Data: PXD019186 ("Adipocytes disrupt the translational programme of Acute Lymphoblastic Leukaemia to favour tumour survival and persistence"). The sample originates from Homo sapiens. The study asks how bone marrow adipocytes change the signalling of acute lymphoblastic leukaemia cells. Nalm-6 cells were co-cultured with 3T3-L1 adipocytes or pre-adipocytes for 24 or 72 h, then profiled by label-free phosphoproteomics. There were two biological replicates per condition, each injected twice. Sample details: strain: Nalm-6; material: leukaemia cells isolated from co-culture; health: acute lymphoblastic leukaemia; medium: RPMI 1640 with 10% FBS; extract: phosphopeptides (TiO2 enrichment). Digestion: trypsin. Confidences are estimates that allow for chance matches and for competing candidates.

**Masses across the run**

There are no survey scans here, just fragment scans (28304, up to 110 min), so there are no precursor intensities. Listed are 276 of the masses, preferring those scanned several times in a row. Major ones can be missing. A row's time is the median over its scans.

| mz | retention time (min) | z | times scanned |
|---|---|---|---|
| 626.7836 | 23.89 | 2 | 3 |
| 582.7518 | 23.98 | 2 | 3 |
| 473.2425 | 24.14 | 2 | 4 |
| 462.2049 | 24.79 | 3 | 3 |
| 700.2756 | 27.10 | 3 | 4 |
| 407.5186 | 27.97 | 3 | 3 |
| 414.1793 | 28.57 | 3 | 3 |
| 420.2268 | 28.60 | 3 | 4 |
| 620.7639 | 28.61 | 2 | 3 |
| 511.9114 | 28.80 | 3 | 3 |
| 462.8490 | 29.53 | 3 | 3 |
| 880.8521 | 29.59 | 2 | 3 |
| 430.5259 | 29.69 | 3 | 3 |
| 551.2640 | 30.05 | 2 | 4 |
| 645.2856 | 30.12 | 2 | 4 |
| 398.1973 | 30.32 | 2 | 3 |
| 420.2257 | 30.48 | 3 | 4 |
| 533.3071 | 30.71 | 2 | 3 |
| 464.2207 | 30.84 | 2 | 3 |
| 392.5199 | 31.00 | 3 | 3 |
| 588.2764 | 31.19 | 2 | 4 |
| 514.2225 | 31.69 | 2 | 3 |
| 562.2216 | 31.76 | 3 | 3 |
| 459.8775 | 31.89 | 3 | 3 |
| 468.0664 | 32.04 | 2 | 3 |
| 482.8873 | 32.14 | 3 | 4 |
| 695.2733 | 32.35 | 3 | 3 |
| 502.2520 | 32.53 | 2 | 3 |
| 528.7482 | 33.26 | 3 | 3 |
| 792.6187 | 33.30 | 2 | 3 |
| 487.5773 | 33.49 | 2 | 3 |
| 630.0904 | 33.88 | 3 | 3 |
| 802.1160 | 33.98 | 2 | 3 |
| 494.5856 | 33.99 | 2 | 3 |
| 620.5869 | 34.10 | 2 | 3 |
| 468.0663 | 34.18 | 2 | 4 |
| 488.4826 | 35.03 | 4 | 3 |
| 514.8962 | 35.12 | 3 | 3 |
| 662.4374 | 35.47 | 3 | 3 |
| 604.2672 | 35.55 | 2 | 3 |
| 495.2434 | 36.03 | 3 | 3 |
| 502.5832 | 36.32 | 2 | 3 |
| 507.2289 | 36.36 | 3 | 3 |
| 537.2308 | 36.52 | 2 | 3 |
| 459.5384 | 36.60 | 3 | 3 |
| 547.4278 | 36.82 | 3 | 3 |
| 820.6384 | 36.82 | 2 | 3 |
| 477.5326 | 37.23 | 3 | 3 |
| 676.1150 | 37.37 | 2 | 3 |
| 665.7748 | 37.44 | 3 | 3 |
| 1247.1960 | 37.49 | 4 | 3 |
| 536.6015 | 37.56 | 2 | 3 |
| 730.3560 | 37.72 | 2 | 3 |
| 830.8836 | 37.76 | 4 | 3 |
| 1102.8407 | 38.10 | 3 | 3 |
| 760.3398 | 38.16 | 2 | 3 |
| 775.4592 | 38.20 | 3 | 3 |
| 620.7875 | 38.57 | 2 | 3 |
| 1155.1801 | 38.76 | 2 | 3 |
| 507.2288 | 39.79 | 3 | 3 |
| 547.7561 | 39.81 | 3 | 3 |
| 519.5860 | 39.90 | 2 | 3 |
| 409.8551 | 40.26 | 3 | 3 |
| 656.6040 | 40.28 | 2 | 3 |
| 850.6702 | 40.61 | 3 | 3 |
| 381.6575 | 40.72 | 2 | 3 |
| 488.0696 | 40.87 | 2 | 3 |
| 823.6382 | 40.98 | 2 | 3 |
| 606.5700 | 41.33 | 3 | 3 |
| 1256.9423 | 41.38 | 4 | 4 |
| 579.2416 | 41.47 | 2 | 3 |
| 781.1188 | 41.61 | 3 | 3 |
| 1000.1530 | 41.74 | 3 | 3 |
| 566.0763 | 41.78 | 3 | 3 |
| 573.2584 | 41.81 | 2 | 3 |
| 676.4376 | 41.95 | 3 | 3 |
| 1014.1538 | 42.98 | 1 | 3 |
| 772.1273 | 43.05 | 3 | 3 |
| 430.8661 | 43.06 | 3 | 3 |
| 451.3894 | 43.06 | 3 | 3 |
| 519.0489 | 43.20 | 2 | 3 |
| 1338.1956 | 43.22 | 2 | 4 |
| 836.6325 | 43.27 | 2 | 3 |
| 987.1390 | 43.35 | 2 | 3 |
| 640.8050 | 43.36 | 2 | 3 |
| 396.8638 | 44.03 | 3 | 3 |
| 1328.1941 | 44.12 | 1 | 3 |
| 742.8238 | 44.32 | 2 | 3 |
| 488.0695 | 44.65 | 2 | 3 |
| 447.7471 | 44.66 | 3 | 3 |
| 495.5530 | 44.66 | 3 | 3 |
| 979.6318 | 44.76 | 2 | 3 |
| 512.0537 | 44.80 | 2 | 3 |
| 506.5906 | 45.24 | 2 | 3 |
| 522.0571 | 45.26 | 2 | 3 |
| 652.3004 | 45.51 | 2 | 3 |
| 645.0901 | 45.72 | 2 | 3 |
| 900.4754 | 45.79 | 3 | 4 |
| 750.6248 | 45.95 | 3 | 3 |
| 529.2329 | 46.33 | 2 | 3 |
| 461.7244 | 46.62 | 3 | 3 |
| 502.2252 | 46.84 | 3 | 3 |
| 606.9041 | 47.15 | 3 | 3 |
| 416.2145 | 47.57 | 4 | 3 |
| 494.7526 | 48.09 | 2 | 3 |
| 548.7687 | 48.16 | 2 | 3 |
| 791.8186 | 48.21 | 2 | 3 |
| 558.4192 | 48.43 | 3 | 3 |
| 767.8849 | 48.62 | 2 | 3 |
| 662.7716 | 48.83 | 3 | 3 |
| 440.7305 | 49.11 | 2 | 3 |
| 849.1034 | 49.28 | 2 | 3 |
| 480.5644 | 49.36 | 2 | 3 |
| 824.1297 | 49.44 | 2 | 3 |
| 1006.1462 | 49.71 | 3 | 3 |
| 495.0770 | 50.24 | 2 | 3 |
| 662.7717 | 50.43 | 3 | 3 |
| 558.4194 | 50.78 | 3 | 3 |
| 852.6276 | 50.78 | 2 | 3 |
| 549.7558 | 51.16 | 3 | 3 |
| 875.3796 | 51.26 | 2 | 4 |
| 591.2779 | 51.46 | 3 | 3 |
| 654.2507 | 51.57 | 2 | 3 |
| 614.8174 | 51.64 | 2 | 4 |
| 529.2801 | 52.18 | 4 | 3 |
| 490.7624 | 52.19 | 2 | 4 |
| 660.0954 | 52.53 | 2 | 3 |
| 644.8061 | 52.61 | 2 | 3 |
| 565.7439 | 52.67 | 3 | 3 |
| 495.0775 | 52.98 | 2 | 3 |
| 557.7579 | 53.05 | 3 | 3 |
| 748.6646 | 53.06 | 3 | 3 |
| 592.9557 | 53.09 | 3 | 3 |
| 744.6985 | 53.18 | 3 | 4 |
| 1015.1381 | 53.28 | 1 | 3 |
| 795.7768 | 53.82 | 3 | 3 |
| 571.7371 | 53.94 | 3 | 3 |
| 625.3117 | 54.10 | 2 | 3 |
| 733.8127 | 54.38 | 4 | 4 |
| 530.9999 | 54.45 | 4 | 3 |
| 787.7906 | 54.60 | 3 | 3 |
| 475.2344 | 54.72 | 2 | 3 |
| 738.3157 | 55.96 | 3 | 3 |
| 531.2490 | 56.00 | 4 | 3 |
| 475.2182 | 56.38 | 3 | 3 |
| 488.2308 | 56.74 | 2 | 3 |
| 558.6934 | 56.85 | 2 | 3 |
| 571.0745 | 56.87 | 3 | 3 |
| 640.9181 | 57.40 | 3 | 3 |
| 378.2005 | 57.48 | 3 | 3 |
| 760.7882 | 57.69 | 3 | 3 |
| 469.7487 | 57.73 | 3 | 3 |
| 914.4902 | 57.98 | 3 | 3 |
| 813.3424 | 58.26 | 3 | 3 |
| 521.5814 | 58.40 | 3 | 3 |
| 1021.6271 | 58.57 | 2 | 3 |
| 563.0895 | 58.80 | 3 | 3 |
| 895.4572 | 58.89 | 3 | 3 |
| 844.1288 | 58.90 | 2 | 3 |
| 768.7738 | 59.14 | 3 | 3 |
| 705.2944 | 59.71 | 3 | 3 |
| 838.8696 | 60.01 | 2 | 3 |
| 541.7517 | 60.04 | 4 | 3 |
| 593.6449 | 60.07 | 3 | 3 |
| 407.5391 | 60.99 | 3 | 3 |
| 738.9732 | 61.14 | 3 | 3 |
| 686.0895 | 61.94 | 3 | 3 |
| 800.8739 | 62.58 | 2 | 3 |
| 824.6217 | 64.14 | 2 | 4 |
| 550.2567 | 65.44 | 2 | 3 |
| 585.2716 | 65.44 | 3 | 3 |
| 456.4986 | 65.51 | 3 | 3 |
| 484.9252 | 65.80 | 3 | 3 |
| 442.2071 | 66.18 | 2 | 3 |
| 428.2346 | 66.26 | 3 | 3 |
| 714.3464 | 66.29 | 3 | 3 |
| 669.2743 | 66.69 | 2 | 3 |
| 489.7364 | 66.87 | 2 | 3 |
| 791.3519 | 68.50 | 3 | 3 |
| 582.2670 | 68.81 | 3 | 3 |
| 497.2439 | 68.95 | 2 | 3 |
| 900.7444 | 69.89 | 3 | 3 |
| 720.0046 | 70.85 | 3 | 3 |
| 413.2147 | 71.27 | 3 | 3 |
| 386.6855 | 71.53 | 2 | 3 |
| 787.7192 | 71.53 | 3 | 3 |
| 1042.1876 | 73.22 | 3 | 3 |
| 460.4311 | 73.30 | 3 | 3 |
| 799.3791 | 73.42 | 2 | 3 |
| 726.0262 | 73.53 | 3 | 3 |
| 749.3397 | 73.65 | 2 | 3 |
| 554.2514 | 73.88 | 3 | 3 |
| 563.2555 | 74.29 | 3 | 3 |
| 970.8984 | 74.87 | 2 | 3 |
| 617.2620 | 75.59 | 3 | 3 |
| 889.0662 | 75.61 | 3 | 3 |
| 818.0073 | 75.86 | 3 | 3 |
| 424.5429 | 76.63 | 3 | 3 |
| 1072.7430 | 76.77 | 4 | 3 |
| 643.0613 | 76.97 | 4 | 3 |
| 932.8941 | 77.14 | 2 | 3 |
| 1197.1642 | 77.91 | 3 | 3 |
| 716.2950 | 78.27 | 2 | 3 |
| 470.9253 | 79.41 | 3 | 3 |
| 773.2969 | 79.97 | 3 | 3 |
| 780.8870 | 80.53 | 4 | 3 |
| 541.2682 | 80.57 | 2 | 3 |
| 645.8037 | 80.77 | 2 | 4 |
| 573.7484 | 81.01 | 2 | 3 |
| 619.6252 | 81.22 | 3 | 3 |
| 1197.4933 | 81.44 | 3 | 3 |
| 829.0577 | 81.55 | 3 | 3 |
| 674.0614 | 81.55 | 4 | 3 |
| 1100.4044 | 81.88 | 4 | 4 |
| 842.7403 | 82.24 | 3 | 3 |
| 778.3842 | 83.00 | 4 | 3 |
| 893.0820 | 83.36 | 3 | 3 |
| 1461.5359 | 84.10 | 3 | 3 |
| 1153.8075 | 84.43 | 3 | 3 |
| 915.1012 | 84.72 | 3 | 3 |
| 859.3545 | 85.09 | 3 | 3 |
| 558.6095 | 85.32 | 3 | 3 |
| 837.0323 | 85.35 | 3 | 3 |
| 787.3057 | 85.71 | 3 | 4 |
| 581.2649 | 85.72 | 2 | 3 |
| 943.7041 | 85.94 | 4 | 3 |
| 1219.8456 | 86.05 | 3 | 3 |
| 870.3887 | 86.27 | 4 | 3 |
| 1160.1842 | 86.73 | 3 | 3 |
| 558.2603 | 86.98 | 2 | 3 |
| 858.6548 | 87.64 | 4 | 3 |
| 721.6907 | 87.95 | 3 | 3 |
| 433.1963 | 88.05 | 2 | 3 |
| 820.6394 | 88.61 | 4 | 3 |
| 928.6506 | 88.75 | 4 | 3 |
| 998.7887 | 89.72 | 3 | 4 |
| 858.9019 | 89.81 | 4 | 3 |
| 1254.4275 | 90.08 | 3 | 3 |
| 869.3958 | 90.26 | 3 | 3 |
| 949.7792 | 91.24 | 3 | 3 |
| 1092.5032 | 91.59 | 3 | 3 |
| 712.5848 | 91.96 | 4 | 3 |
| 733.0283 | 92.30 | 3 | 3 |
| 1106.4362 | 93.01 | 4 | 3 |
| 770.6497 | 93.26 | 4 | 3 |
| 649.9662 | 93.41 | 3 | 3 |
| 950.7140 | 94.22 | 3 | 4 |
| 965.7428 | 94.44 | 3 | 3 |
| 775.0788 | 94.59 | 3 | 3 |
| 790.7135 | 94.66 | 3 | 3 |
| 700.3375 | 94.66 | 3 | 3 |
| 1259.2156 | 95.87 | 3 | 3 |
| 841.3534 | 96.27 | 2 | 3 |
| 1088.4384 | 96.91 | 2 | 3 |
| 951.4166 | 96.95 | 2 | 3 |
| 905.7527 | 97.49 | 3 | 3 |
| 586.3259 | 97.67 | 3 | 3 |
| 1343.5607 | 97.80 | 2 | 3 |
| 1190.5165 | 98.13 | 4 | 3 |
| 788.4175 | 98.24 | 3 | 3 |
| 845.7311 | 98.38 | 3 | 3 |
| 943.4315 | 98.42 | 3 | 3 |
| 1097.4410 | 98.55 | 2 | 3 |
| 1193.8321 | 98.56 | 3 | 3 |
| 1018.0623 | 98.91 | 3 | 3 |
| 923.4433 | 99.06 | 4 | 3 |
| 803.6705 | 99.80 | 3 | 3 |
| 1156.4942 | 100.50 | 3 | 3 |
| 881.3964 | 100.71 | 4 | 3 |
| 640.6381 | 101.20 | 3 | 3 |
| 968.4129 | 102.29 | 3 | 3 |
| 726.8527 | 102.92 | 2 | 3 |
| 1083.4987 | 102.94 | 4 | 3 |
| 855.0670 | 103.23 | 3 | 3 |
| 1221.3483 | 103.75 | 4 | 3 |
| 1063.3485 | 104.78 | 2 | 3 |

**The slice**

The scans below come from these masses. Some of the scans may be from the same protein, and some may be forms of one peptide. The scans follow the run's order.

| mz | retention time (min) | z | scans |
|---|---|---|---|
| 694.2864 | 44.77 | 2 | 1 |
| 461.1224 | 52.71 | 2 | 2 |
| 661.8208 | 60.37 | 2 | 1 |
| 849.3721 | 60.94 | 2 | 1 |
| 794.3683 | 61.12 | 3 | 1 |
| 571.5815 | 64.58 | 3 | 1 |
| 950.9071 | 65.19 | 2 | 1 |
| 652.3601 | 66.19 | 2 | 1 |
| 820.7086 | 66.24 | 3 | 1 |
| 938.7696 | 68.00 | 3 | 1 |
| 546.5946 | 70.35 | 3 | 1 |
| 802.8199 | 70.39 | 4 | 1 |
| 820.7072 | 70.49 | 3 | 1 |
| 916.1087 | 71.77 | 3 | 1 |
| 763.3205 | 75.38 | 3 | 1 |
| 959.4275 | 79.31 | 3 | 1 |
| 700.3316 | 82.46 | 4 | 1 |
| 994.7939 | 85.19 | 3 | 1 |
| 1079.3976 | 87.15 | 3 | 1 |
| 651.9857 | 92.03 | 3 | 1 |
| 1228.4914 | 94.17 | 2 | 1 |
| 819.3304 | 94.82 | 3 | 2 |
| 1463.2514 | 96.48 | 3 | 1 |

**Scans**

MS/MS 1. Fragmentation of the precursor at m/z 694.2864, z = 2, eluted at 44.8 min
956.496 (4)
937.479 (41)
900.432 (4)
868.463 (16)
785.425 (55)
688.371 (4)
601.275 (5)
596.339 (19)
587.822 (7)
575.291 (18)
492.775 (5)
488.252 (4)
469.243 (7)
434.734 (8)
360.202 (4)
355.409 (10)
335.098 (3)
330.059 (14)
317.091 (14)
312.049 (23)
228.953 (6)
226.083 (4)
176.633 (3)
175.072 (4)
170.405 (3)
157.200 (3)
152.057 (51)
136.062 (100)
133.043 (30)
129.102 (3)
Candidates:
- SSC(cam)ST(ph)PLSQANR (very high)
Source protein: Eukaryotic translation initiation factor 4E transporter (EIF4ENIF1, Q9NRA8)
Identified fragments: [(360.20, "y3"), (488.25, "y4"), (575.29, "y5"), (688.37, "y6"), (785.43, "y7"), (175.07, "b2"), (335.10, "b3"), (868.46, "y8-H3PO4"), (434.73, "y8-H3PO4++"), (317.09, "b3-H2O"), (133.04, "Imm-C(cam)")]

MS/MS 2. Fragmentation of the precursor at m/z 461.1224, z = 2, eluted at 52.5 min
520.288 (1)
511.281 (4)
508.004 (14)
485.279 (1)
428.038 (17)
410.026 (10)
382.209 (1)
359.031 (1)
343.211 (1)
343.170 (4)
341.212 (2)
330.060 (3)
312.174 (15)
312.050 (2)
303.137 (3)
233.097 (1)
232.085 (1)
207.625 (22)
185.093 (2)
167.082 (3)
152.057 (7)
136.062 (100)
Candidates: unassigned

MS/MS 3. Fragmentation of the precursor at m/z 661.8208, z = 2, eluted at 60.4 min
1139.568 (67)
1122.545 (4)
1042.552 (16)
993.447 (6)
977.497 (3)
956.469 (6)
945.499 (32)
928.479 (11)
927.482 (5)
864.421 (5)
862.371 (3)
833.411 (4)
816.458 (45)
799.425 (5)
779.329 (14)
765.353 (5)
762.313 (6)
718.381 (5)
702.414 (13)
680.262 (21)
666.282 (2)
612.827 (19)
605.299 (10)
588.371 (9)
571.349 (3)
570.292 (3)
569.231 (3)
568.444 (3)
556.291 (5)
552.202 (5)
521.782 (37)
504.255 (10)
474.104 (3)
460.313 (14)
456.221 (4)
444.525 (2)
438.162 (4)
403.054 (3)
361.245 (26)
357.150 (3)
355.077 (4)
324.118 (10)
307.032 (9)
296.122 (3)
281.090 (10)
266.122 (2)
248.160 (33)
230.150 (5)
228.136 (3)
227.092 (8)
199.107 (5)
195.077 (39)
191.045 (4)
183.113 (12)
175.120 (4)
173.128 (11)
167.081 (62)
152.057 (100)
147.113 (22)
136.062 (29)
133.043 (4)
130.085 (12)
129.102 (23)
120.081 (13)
Candidates:
- LS(ph)PENNQVLTK (very high)
Source protein: Transcription initiation factor TFIID subunit 12 (TAF12, Q16514)
Identified fragments: [(147.11, "y1"), (248.16, "y2"), (361.25, "y3"), (460.31, "y4"), (588.37, "y5"), (702.41, "y6"), (816.46, "y7"), (945.50, "y8"), (1042.55, "y9"), (521.78, "y9++"), (281.09, "b2"), (129.10, "y1-H2O"), (130.09, "y1-NH3"), (230.15, "y2-H2O"), (571.35, "y5-NH3"), (799.43, "y7-NH3"), (927.48, "y8-H2O"), (928.48, "y8-NH3"), (556.29, "y10-H3PO4++"), (183.11, "b2-H3PO4"), (765.35, "b7-H3PO4"), (864.42, "b8-H3PO4"), (977.50, "b9-H3PO4"), (612.83, "precursor-H3PO4++"), (357.15, "int(NNQ)"), (456.22, "int(NNQV)")]
Probably co-isolated: FSHQASGFQC(cam)DLTTNNR/3 at m/z 661.63, with y1 175.12, y4 504.26, y5 605.30, y6 718.38, y7 833.41, y8 993.45

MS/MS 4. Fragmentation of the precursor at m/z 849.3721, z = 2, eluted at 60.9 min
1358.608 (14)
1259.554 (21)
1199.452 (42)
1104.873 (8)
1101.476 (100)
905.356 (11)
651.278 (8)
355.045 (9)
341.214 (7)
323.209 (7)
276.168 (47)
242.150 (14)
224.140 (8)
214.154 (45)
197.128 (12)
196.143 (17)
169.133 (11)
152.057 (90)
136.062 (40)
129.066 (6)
Candidates:
- QIVGTPVNSEDS(ph)DTR (low)
- QIVGTPVNS(ph)EDSDTR (very low)
The fragments leave the site open.
Source protein: Deoxynucleotidyltransferase terminal-interacting protein 2 (DNTTIP2, Q5QJE6)
Identified fragments (best match): [(276.17, "y2"), (1199.45, "y10"), (242.15, "b2"), (341.21, "b3"), (905.36, "y8-H3PO4"), (1101.48, "y10-H3PO4"), (1259.55, "y12-H3PO4"), (1358.61, "y13-H3PO4"), (224.14, "b2-H2O"), (323.21, "b3-H2O"), (214.15, "a2"), (169.13, "int(PV-CO)"), (197.13, "int(PV)")]

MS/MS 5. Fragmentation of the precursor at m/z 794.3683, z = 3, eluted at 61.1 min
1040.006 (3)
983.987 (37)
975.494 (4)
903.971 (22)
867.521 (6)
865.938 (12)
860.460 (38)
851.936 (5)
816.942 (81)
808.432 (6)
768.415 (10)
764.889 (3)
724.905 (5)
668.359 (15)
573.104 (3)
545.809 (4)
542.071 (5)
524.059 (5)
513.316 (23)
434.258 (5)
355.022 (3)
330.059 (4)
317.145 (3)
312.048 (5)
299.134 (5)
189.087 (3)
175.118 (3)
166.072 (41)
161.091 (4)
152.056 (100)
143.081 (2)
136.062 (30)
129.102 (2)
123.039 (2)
Candidates:
- TSQC(cam)SSPSLSASPGS(ph)PTRPQIR (high)
Source protein: Zinc finger E-box-binding homeobox 1 (ZEB1, P37275)
Identified fragments: [(175.12, "y1"), (513.32, "y4"), (867.52, "y7"), (434.26, "y7++"), (865.94, "y16++"), (189.09, "b2"), (317.15, "b3"), (545.81, "y10-H3PO4++"), (668.36, "y13-H3PO4++"), (724.91, "y14-H3PO4++"), (764.89, "y14-H2O++"), (768.42, "y15-H3PO4++"), (816.94, "y16-H3PO4++"), (860.46, "y17-H3PO4++"), (903.97, "y18-H3PO4++"), (983.99, "y19-H3PO4++"), (299.13, "b3-H2O"), (161.09, "a2")]

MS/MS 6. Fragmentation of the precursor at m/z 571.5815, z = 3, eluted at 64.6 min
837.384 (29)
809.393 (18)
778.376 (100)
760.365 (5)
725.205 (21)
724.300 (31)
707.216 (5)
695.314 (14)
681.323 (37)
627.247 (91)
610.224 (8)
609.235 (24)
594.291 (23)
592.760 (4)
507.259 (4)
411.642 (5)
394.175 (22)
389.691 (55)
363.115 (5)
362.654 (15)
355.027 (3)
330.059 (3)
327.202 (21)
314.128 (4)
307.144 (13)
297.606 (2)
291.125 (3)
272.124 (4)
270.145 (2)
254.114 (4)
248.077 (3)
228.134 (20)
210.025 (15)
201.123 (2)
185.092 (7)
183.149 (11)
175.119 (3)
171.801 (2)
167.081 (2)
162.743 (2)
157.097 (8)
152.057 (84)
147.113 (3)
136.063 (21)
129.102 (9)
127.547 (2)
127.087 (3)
Candidates:
- NS(ph)RDGDPLPSSLSC(cam)K (very high)
Source protein: Diphosphomevalonate decarboxylase (MVD, P53602)
Identified fragments: [(147.11, "y1"), (307.14, "y2"), (394.18, "y3"), (507.26, "y4"), (594.29, "y5"), (681.32, "y6"), (778.38, "y7"), (389.69, "y7++"), (363.12, "b6++"), (411.64, "b7++"), (129.10, "y1-H2O"), (760.37, "y7-H2O"), (627.25, "b6-H3PO4"), (707.22, "b6-H2O"), (314.13, "b6-H3PO4++"), (724.30, "b7-H3PO4"), (362.65, "b7-H3PO4++"), (837.38, "b8-H3PO4"), (157.10, "int(PS-CO)"), (167.08, "int(PS-H2O)"), (185.09, "int(PS)"), (201.12, "int(SL)"), (254.11, "int(PSS-H2O)"), (272.12, "int(PSS)")]

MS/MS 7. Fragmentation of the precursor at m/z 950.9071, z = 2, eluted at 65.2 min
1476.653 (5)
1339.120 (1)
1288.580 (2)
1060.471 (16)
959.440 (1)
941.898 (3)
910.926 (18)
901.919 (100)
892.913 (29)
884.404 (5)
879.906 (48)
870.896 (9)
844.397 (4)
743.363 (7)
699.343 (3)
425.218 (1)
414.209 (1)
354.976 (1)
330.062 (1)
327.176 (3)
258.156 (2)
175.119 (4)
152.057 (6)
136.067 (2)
Candidates:
- RTS(ph)STLDSEGTFNSYR (high)
- RTSS(ph)TLDSEGTFNSYR (very low)
The fragments leave the site open.
Source protein: TBC1 domain family member 5 (TBC1D5, Q92609)
Identified fragments (best match): [(175.12, "y1"), (425.22, "y3"), (844.40, "y7"), (1060.47, "y9"), (1288.58, "y11"), (1476.65, "y13"), (258.16, "b2"), (327.18, "b3-H3PO4"), (414.21, "b4-H3PO4"), (743.36, "b7-H3PO4"), (959.44, "b9-H3PO4"), (901.92, "precursor-H3PO4++"), (941.90, "precursor-H2O++")]

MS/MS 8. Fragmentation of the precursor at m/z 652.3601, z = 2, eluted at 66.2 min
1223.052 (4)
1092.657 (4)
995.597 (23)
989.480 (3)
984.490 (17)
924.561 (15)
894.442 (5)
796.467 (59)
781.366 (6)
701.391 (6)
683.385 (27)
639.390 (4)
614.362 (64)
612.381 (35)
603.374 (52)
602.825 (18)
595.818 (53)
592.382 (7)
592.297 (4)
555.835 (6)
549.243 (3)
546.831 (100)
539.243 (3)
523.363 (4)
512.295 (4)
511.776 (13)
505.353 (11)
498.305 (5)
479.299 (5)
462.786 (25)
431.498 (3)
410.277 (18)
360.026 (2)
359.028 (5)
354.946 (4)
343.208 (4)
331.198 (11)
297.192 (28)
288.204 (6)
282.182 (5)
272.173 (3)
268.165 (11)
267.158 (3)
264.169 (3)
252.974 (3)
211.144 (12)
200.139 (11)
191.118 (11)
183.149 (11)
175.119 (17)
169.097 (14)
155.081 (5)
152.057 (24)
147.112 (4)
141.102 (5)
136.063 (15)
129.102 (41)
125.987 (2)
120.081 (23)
Candidates:
- IPAKLS(ph)PTQLR (very high)
Source protein: Protein timeless homolog (TIMELESS, Q9UNS1)
Identified fragments: [(175.12, "y1"), (288.20, "y2"), (614.36, "y5"), (781.37, "y6"), (894.44, "y7"), (511.78, "y8++"), (595.82, "y10++"), (211.14, "b2"), (282.18, "b3"), (410.28, "b4"), (523.36, "b5"), (683.39, "y6-H3PO4"), (796.47, "y7-H3PO4"), (924.56, "y8-H3PO4"), (462.79, "y8-H3PO4++"), (995.60, "y9-H3PO4"), (498.31, "y9-H3PO4++"), (1092.66, "y10-H3PO4"), (546.83, "y10-H3PO4++"), (264.17, "b3-H2O"), (505.35, "b5-H2O"), (592.38, "b6-H3PO4"), (183.15, "a2"), (603.37, "precursor-H3PO4++"), (141.10, "int(PA-CO)"), (169.10, "int(PA)"), (200.14, "int(AK)"), (297.19, "int(PAK)")]

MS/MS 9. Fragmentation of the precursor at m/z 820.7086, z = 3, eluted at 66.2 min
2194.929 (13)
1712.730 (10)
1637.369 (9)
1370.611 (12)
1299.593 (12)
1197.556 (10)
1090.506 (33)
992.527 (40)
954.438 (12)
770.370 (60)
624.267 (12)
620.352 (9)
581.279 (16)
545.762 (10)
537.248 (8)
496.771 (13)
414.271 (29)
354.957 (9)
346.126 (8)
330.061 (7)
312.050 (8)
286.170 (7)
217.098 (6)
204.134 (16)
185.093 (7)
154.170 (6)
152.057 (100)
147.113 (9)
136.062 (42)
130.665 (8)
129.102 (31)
Candidates:
- KPGDGEVSPSTEDAPFQHS(ph)PLGK (high)
Source protein: Germinal-center associated nuclear protein (MCM3AP, O60318)
Identified fragments: [(147.11, "y1"), (204.13, "y2"), (414.27, "y4"), (581.28, "y5"), (1090.51, "y9"), (545.76, "y9++"), (770.37, "b8"), (954.44, "b10"), (1299.59, "b13"), (1370.61, "b14"), (129.10, "y1-H2O"), (620.35, "y6-H3PO4"), (992.53, "y9-H3PO4"), (496.77, "y9-H3PO4++"), (537.25, "y9-NH3++"), (185.09, "int(SP)"), (346.13, "int(TED)")]

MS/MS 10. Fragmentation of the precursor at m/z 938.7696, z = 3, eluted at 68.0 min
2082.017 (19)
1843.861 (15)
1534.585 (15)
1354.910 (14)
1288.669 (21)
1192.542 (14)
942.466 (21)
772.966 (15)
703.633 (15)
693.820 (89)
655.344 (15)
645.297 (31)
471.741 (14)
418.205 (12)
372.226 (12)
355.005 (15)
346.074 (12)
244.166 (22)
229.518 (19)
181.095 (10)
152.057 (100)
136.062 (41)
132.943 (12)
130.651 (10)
Candidates:
- LLSM(ox)PGAQGAAAAGSEPPPATTS(ph)PEGQPK (moderate)
- LLSM(ox)PGAQGAAAAGSEPPPATT(ph)SPEGQPK (very low)
- LLSM(ox)PGAQGAAAAGSEPPPAT(ph)TSPEGQPK (very low)
The fragments leave the site open.
Source protein: Histone-lysine N-methyltransferase EHMT2 (EHMT2, Q96KQ7)
Identified fragments (best match): [(244.17, "y2"), (372.23, "y3"), (655.34, "y6"), (1192.54, "y11"), (645.30, "y12++"), (693.82, "y13++"), (942.47, "b10"), (1288.67, "y13-H3PO4")]

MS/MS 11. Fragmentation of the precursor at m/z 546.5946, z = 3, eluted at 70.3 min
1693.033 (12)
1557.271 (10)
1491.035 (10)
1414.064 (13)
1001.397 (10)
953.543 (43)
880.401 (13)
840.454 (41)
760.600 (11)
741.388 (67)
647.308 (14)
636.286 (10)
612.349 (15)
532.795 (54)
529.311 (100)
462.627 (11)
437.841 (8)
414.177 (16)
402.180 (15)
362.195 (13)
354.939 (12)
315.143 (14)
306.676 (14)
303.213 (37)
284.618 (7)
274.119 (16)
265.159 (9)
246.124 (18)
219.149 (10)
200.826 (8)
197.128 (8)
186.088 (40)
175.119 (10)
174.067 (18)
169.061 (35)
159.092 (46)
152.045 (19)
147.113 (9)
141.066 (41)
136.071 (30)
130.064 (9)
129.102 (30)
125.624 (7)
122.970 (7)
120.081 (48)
Candidates:
- ANSWQLVET(ph)PEKR (high)
Source protein: Disks large-associated protein 4 (DLGAP4, Q9Y2H0)
Identified fragments: [(175.12, "y1"), (303.21, "y2"), (529.31, "y4"), (265.16, "y4++"), (186.09, "b2"), (612.35, "y5-H3PO4"), (306.68, "y5-H3PO4++"), (741.39, "y6-H3PO4"), (840.45, "y7-H3PO4"), (953.54, "y8-H3PO4"), (169.06, "b2-NH3"), (246.12, "int(SW-CO)"), (274.12, "int(SW)"), (315.14, "int(WQ)"), (402.18, "int(SWQ)"), (159.09, "Imm-W")]

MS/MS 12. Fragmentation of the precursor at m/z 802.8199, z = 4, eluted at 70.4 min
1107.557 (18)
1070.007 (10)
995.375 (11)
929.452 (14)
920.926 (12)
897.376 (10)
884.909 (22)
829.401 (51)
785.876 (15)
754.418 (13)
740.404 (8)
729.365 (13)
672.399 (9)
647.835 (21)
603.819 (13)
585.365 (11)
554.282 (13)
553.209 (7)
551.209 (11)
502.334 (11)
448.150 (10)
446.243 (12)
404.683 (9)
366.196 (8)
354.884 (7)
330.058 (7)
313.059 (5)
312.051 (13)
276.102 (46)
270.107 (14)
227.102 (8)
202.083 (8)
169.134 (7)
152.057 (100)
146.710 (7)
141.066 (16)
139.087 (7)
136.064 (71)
Candidates:
- GT(ph)EPS(ph)TDGETSEAESNYSVSEHHDTILR (very low)
- GT(ph)EPSTDGETS(ph)EAESNYSVSEHHDTILR (very low)
- GT(ph)EPSTDGET(ph)SEAESNYSVSEHHDTILR (very low)
- GT(ph)EPST(ph)DGETSEAESNYSVSEHHDTILR (very low)
The fragments leave the site open.
Source protein: Deoxynucleotidyltransferase terminal-interacting protein 2 (DNTTIP2, Q5QJE6), if the peptide is right
Identified fragments (best match): [(502.33, "y4"), (754.42, "y6"), (446.24, "y7++"), (1107.56, "y9"), (554.28, "y9++"), (603.82, "y10++"), (785.88, "y13++"), (829.40, "y14++"), (929.45, "y16++"), (884.91, "y15-H2O++"), (920.93, "y16-NH3++"), (141.07, "b2-H3PO4"), (270.11, "b3-H3PO4")]

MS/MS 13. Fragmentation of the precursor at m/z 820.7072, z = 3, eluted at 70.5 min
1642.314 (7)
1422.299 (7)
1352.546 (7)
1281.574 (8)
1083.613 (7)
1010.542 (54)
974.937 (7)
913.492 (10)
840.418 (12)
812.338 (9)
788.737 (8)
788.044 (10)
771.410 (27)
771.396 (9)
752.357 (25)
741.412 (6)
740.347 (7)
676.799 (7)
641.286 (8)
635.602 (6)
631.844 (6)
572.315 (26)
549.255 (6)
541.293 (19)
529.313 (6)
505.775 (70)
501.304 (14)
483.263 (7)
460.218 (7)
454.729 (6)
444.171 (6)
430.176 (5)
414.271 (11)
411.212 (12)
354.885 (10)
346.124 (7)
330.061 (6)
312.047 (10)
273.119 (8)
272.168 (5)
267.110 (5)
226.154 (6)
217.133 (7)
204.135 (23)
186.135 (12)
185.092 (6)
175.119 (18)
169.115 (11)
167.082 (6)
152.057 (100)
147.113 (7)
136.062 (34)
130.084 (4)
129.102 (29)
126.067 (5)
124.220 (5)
The same precursor as scan 9, but 4 min later. A modification may sit on another residue here, which would move the fragments between the two sites. The peaks in common include scan 9's y1, y2 and y4.
Candidates:
- KPGDGEVS(ph)PSTEDAPFQHSPLGK (moderate)
- KPGDGEVSPS(ph)TEDAPFQHSPLGK (very low)
The fragments leave the site open.
Source protein: Germinal-center associated nuclear protein (MCM3AP, O60318)
Identified fragments (best match): [(147.11, "y1"), (204.14, "y2"), (414.27, "y4"), (501.30, "y5"), (913.49, "y8"), (1010.54, "y9"), (505.78, "y9++"), (541.29, "y10++"), (226.15, "b2"), (129.10, "y1-H2O"), (130.08, "y1-NH3"), (752.36, "b8-H3PO4"), (641.29, "b13-H3PO4++"), (676.80, "b14-H3PO4++"), (974.94, "b19-H3PO4++"), (788.04, "precursor-H3PO4+++"), (346.12, "int(TED)")]

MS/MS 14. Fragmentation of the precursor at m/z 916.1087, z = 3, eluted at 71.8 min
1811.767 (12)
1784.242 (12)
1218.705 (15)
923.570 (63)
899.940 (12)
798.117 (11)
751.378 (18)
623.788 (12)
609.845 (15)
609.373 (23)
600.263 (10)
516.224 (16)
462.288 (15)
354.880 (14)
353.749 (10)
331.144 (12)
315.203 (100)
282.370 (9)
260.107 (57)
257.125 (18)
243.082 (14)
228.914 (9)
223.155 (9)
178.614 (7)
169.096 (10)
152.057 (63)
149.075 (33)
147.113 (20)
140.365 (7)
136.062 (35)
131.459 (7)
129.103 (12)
Candidates:
- MQAGQISVQSSEPSS(ph)PEPGKVNIPAK (high)
Source protein: Zinc finger E-box-binding homeobox 1 (ZEB1, P37275)
Identified fragments: [(147.11, "y1"), (315.20, "y3"), (923.57, "y9"), (462.29, "y9++"), (260.11, "b2"), (331.14, "b3"), (516.22, "b5"), (129.10, "y1-H2O"), (609.85, "y12-H3PO4++"), (243.08, "b2-NH3"), (169.10, "int(PA)"), (257.13, "int(QAG)"), (609.37, "int(PGKVNI)")]

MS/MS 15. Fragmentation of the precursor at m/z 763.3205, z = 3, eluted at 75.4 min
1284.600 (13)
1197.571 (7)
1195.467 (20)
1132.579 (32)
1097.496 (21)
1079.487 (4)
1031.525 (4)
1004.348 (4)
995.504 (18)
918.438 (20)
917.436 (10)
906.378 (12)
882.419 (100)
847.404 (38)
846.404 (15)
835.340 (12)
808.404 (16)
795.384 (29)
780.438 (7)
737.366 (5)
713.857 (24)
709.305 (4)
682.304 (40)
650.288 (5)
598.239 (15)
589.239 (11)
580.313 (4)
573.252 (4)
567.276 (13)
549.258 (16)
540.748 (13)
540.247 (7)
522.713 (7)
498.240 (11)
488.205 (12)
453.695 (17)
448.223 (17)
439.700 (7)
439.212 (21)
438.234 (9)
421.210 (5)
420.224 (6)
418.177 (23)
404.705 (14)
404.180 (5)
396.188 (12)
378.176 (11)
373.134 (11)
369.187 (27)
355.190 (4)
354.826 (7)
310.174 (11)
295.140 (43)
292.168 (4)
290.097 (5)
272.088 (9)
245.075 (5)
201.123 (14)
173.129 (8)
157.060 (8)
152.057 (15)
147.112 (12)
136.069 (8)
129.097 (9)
Candidates:
- RTGS(ph)NIS(ph)GASSDISLDEQYK (moderate)
- RT(ph)GSNIS(ph)GASSDISLDEQYK (very low)
The fragments leave the site open.
Source protein: Oxysterol-binding protein 1 (OSBP, P22059)
Identified fragments (best match): [(147.11, "y1"), (310.17, "y2"), (438.23, "y3"), (567.28, "y4"), (682.30, "y5"), (795.38, "y6"), (882.42, "y7"), (995.50, "y8"), (1197.57, "y10"), (1284.60, "y11"), (709.31, "b6"), (1004.35, "b9"), (292.17, "y2-H2O"), (420.22, "y3-H2O"), (421.21, "y3-NH3"), (549.26, "y4-H2O"), (498.24, "b5-H3PO4"), (290.10, "b5-NH3++"), (835.34, "b8-H3PO4"), (418.18, "b8-H3PO4++"), (906.38, "b9-H3PO4"), (453.70, "b9-H3PO4++"), (1195.47, "b12-H3PO4"), (598.24, "b12-H3PO4++"), (173.13, "int(IS-CO)"), (201.12, "int(IS)"), (245.08, "int(DE)"), (373.13, "int(DEQ)")]

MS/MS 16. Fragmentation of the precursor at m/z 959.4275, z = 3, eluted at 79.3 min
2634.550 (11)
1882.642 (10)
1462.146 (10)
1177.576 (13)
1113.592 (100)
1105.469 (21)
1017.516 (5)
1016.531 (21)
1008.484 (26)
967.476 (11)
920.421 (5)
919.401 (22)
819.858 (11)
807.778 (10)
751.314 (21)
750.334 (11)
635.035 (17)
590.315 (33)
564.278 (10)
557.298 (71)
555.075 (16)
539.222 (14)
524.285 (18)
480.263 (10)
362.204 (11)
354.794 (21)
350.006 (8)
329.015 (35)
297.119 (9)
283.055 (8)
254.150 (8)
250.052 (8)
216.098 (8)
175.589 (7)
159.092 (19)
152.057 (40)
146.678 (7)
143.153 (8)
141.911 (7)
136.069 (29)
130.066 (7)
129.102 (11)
Candidates:
- DASQHPDPAWYQT(ph)WPGPGSKPSASTK (low)
- DASQHPDPAWY(ph)QTWPGPGSKPSASTK (low)
The fragments leave the site open.
Source protein: Vinexin (SORBS3, O60504)
Identified fragments (best match): [(590.32, "y6"), (480.26, "y10++"), (1016.53, "y11"), (1113.59, "y12"), (557.30, "y12++"), (539.22, "b5"), (919.40, "b9"), (1105.47, "b10"), (129.10, "y1-H2O"), (216.10, "int(SQ)"), (524.29, "int(PGPGSK)")]

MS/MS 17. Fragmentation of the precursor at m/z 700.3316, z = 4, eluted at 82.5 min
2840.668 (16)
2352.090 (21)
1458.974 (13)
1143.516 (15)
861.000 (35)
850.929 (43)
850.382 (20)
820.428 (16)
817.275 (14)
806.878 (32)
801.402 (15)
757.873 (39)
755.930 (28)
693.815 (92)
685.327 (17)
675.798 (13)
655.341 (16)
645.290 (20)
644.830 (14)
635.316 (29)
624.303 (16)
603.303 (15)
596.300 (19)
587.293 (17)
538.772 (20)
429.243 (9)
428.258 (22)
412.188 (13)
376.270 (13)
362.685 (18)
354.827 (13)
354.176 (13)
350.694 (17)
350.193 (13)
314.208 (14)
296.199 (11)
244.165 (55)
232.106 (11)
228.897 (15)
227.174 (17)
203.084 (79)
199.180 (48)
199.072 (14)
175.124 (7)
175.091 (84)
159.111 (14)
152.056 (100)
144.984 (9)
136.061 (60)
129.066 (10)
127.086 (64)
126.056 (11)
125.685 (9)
Candidates:
- LLSMPGAQGAAAAGSEPPPATTS(ph)PEGQPK (high)
Source protein: Histone-lysine N-methyltransferase EHMT2 (EHMT2, Q96KQ7)
Identified fragments: [(244.17, "y2"), (429.24, "y4"), (655.34, "y6"), (645.29, "y12++"), (693.82, "y13++"), (227.17, "b2"), (314.21, "b3"), (362.69, "y7-H3PO4++"), (596.30, "y12-H3PO4++"), (644.83, "y13-H3PO4++"), (296.20, "b3-H2O"), (199.18, "a2"), (354.18, "int(PGAQ)")]

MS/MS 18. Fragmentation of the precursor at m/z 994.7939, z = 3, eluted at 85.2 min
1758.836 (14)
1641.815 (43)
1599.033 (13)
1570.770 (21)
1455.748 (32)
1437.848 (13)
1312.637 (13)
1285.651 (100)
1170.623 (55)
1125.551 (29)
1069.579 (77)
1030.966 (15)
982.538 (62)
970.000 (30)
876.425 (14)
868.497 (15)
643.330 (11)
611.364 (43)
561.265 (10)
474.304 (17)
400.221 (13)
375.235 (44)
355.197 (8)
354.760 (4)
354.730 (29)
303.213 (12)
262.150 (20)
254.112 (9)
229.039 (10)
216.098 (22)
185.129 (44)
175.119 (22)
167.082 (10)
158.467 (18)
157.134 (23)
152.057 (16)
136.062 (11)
Candidates:
- ALNTTDSSSS(ph)PSLADGIDTSGGGSIHVISR (low)
- ALNTTDSS(ph)SSPSLADGIDTSGGGSIHVISR (very low)
- ALNTTDSSS(ph)SPSLADGIDTSGGGSIHVISR (very low)
- ALNTTDS(ph)SSSPSLADGIDTSGGGSIHVISR (very low)
The fragments leave the site open.
Source protein: Nuclear receptor subfamily 2 group C member 2 (NR2C2, P49116)
Identified fragments (best match): [(175.12, "y1"), (262.15, "y2"), (375.24, "y3"), (474.30, "y4"), (611.36, "y5"), (868.50, "y8"), (982.54, "y10"), (1069.58, "y11"), (1170.62, "y12"), (1285.65, "y13"), (643.33, "y13++"), (1455.75, "y15"), (1570.77, "y16"), (1641.82, "y17"), (970.00, "y20++"), (185.13, "b2"), (400.22, "b4"), (157.13, "a2"), (216.10, "int(NT)")]

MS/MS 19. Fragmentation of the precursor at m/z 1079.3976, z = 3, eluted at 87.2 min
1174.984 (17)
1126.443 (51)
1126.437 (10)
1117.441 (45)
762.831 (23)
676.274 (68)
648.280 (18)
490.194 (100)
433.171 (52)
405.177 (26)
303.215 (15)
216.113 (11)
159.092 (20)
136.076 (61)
Candidates:
- (pyro)-QTGYGWIC(cam)QEC(cam)DSSS(ph)S(ph)KEDENEAERK (very low)
- (pyro)-QTGYGWIC(cam)QEC(cam)DS(ph)SSS(ph)KEDENEAERK (very low)
- (pyro)-QTGYGWIC(cam)QEC(cam)DS(ph)SS(ph)SKEDENEAERK (very low)
- (pyro)-QTGYGWIC(cam)QEC(cam)DSS(ph)S(ph)SKEDENEAERK (very low)
The fragments leave the site open.
Source protein: PHD finger protein 14 (PHF14, O94880), if the peptide is right
Identified fragments (best match): [(303.22, "y2"), (433.17, "b4"), (490.19, "b5"), (676.27, "b6"), (405.18, "a4"), (648.28, "a6"), (136.08, "Imm-Y"), (159.09, "Imm-W")]

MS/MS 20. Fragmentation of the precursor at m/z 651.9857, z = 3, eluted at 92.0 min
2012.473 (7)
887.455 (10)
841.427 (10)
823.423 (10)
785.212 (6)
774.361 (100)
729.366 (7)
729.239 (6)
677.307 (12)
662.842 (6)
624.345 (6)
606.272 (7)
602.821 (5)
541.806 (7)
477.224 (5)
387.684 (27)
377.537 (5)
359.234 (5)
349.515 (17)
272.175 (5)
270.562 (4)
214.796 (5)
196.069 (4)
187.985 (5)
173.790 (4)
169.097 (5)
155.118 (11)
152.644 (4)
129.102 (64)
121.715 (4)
Candidates:
- S(ph)LSELESLKLPAESNEK (low)
- SLS(ph)ELESLKLPAESNEK (very low)
- SLSELES(ph)LKLPAESNEK (very low)
The fragments leave the site open.
Source protein: Oxysterol-binding protein 1 (OSBP, P22059)
Identified fragments (best match): [(477.22, "y4"), (606.27, "y5"), (677.31, "y6"), (774.36, "y7"), (387.68, "y7++"), (129.10, "y1-H2O"), (841.43, "b8-H3PO4"), (541.81, "b10-H3PO4++"), (169.10, "int(PA)")]

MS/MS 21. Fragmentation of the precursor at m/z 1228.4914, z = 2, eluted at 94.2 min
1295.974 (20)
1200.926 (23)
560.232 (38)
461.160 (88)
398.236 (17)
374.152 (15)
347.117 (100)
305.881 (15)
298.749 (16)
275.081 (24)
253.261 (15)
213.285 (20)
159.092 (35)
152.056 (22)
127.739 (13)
Candidates:
- WC(cam)NVQSTQDEFEELTM(ox)S(ph)QK (very low)
- WC(cam)NVQS(ph)TQDEFEELTM(ox)SQK (very low)
- WC(cam)NVQSTQDEFEELT(ph)M(ox)SQK (very low)
The fragments leave the site open.
Source protein: Deoxycytidine kinase (DCK, P27707), if the peptide is right
Identified fragments (best match): [(347.12, "b2"), (461.16, "b3"), (560.23, "b4"), (275.08, "int(C(cam)N)"), (374.15, "int(C(cam)NV)"), (159.09, "Imm-W")]

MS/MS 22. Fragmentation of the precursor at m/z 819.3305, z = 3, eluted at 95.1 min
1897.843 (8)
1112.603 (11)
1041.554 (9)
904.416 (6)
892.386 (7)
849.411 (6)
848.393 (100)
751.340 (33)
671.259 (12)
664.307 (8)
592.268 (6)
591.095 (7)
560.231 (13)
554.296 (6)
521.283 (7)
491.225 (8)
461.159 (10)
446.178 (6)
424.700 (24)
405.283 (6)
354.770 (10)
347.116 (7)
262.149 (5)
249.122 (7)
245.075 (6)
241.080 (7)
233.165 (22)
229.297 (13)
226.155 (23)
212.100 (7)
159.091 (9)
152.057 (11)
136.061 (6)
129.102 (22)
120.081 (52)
Candidates:
- WC(cam)NVQSTQDEFEELTM(ox)S(ph)QK (moderate)
- WC(cam)NVQSTQDEFEELT(ph)M(ox)SQK (very low)
The fragments leave the site open.
Source protein: Deoxycytidine kinase (DCK, P27707)
Identified fragments (best match): [(347.12, "b2"), (461.16, "b3"), (560.23, "b4"), (129.10, "y1-H2O"), (491.23, "y4-H3PO4"), (592.27, "y5-H3PO4"), (1897.84, "y16-H3PO4"), (671.26, "b5-NH3"), (120.08, "Imm-F"), (159.09, "Imm-W")]

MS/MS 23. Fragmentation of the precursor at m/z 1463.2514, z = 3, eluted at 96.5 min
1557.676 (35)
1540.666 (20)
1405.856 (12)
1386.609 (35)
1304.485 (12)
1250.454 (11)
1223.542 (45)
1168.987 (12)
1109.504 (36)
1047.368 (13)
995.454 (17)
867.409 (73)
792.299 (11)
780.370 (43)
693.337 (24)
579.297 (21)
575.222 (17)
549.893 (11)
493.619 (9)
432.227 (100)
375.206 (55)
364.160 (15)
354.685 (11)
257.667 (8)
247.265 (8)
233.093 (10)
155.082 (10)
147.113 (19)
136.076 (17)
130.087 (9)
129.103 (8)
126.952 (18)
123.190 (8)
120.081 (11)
Candidates: no reliable match

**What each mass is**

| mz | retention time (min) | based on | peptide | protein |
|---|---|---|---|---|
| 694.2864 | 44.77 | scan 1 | SSC(cam)ST(ph)PLSQANR | EIF4ENIF1 |
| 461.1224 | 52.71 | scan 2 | unknown | - |
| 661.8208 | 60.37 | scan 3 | LS(ph)PENNQVLTK | TAF12 |
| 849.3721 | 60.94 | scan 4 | QIVGTPVNSEDS(ph)DTR (site uncertain) | DNTTIP2 |
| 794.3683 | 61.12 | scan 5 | TSQC(cam)SSPSLSASPGS(ph)PTRPQIR | ZEB1 |
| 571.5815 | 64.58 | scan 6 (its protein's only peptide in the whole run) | NS(ph)RDGDPLPSSLSC(cam)K | MVD (rests on one peptide) |
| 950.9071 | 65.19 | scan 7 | RTS(ph)STLDSEGTFNSYR (site uncertain) | TBC1D5 |
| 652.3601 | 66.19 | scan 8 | IPAKLS(ph)PTQLR | TIMELESS |
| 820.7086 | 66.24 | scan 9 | KPGDGEVSPSTEDAPFQHS(ph)PLGK | MCM3AP |
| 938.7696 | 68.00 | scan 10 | LLSM(ox)PGAQGAAAAGSEPPPATTS(ph)PEGQPK (site uncertain) | EHMT2 |
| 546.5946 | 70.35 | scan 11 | ANSWQLVET(ph)PEKR | DLGAP4 |
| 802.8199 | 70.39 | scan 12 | GT(ph)EPS(ph)TDGETSEAESNYSVSEHHDTILR (only a guess) | DNTTIP2, if the peptide is right |
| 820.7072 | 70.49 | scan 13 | KPGDGEVS(ph)PSTEDAPFQHSPLGK (site uncertain) | MCM3AP |
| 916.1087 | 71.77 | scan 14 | MQAGQISVQSSEPSS(ph)PEPGKVNIPAK | ZEB1 |
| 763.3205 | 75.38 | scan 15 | RTGS(ph)NIS(ph)GASSDISLDEQYK (site uncertain) | OSBP |
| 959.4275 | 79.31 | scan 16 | DASQHPDPAWYQT(ph)WPGPGSKPSASTK (site uncertain) | SORBS3 |
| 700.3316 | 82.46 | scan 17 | LLSMPGAQGAAAAGSEPPPATTS(ph)PEGQPK | EHMT2 |
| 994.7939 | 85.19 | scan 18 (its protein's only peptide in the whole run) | ALNTTDSSSS(ph)PSLADGIDTSGGGSIHVISR (site uncertain) | NR2C2 (rests on one peptide) |
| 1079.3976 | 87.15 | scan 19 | (pyro)-QTGYGWIC(cam)QEC(cam)DSSS(ph)S(ph)KEDENEAERK (only a guess) | PHF14, if the peptide is right |
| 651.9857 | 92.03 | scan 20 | S(ph)LSELESLKLPAESNEK (site uncertain) | OSBP |
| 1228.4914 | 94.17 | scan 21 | WC(cam)NVQSTQDEFEELTM(ox)S(ph)QK (only a guess) | DCK, if the peptide is right |
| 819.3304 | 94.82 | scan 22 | WC(cam)NVQSTQDEFEELTM(ox)S(ph)QK (site uncertain) | DCK |
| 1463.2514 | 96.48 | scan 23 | unknown | - |

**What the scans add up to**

- Scans 5 and 14: 2 peptides of Zinc finger E-box-binding homeobox 1 (ZEB1, P37275). These scans cover residues 308-329 and 632-657 of its 1124 residues.
- Scans 15 and 20: 2 peptides of Oxysterol-binding protein 1 (OSBP, P22059). These scans cover residues 238-254 and 376-395 of its 807 residues.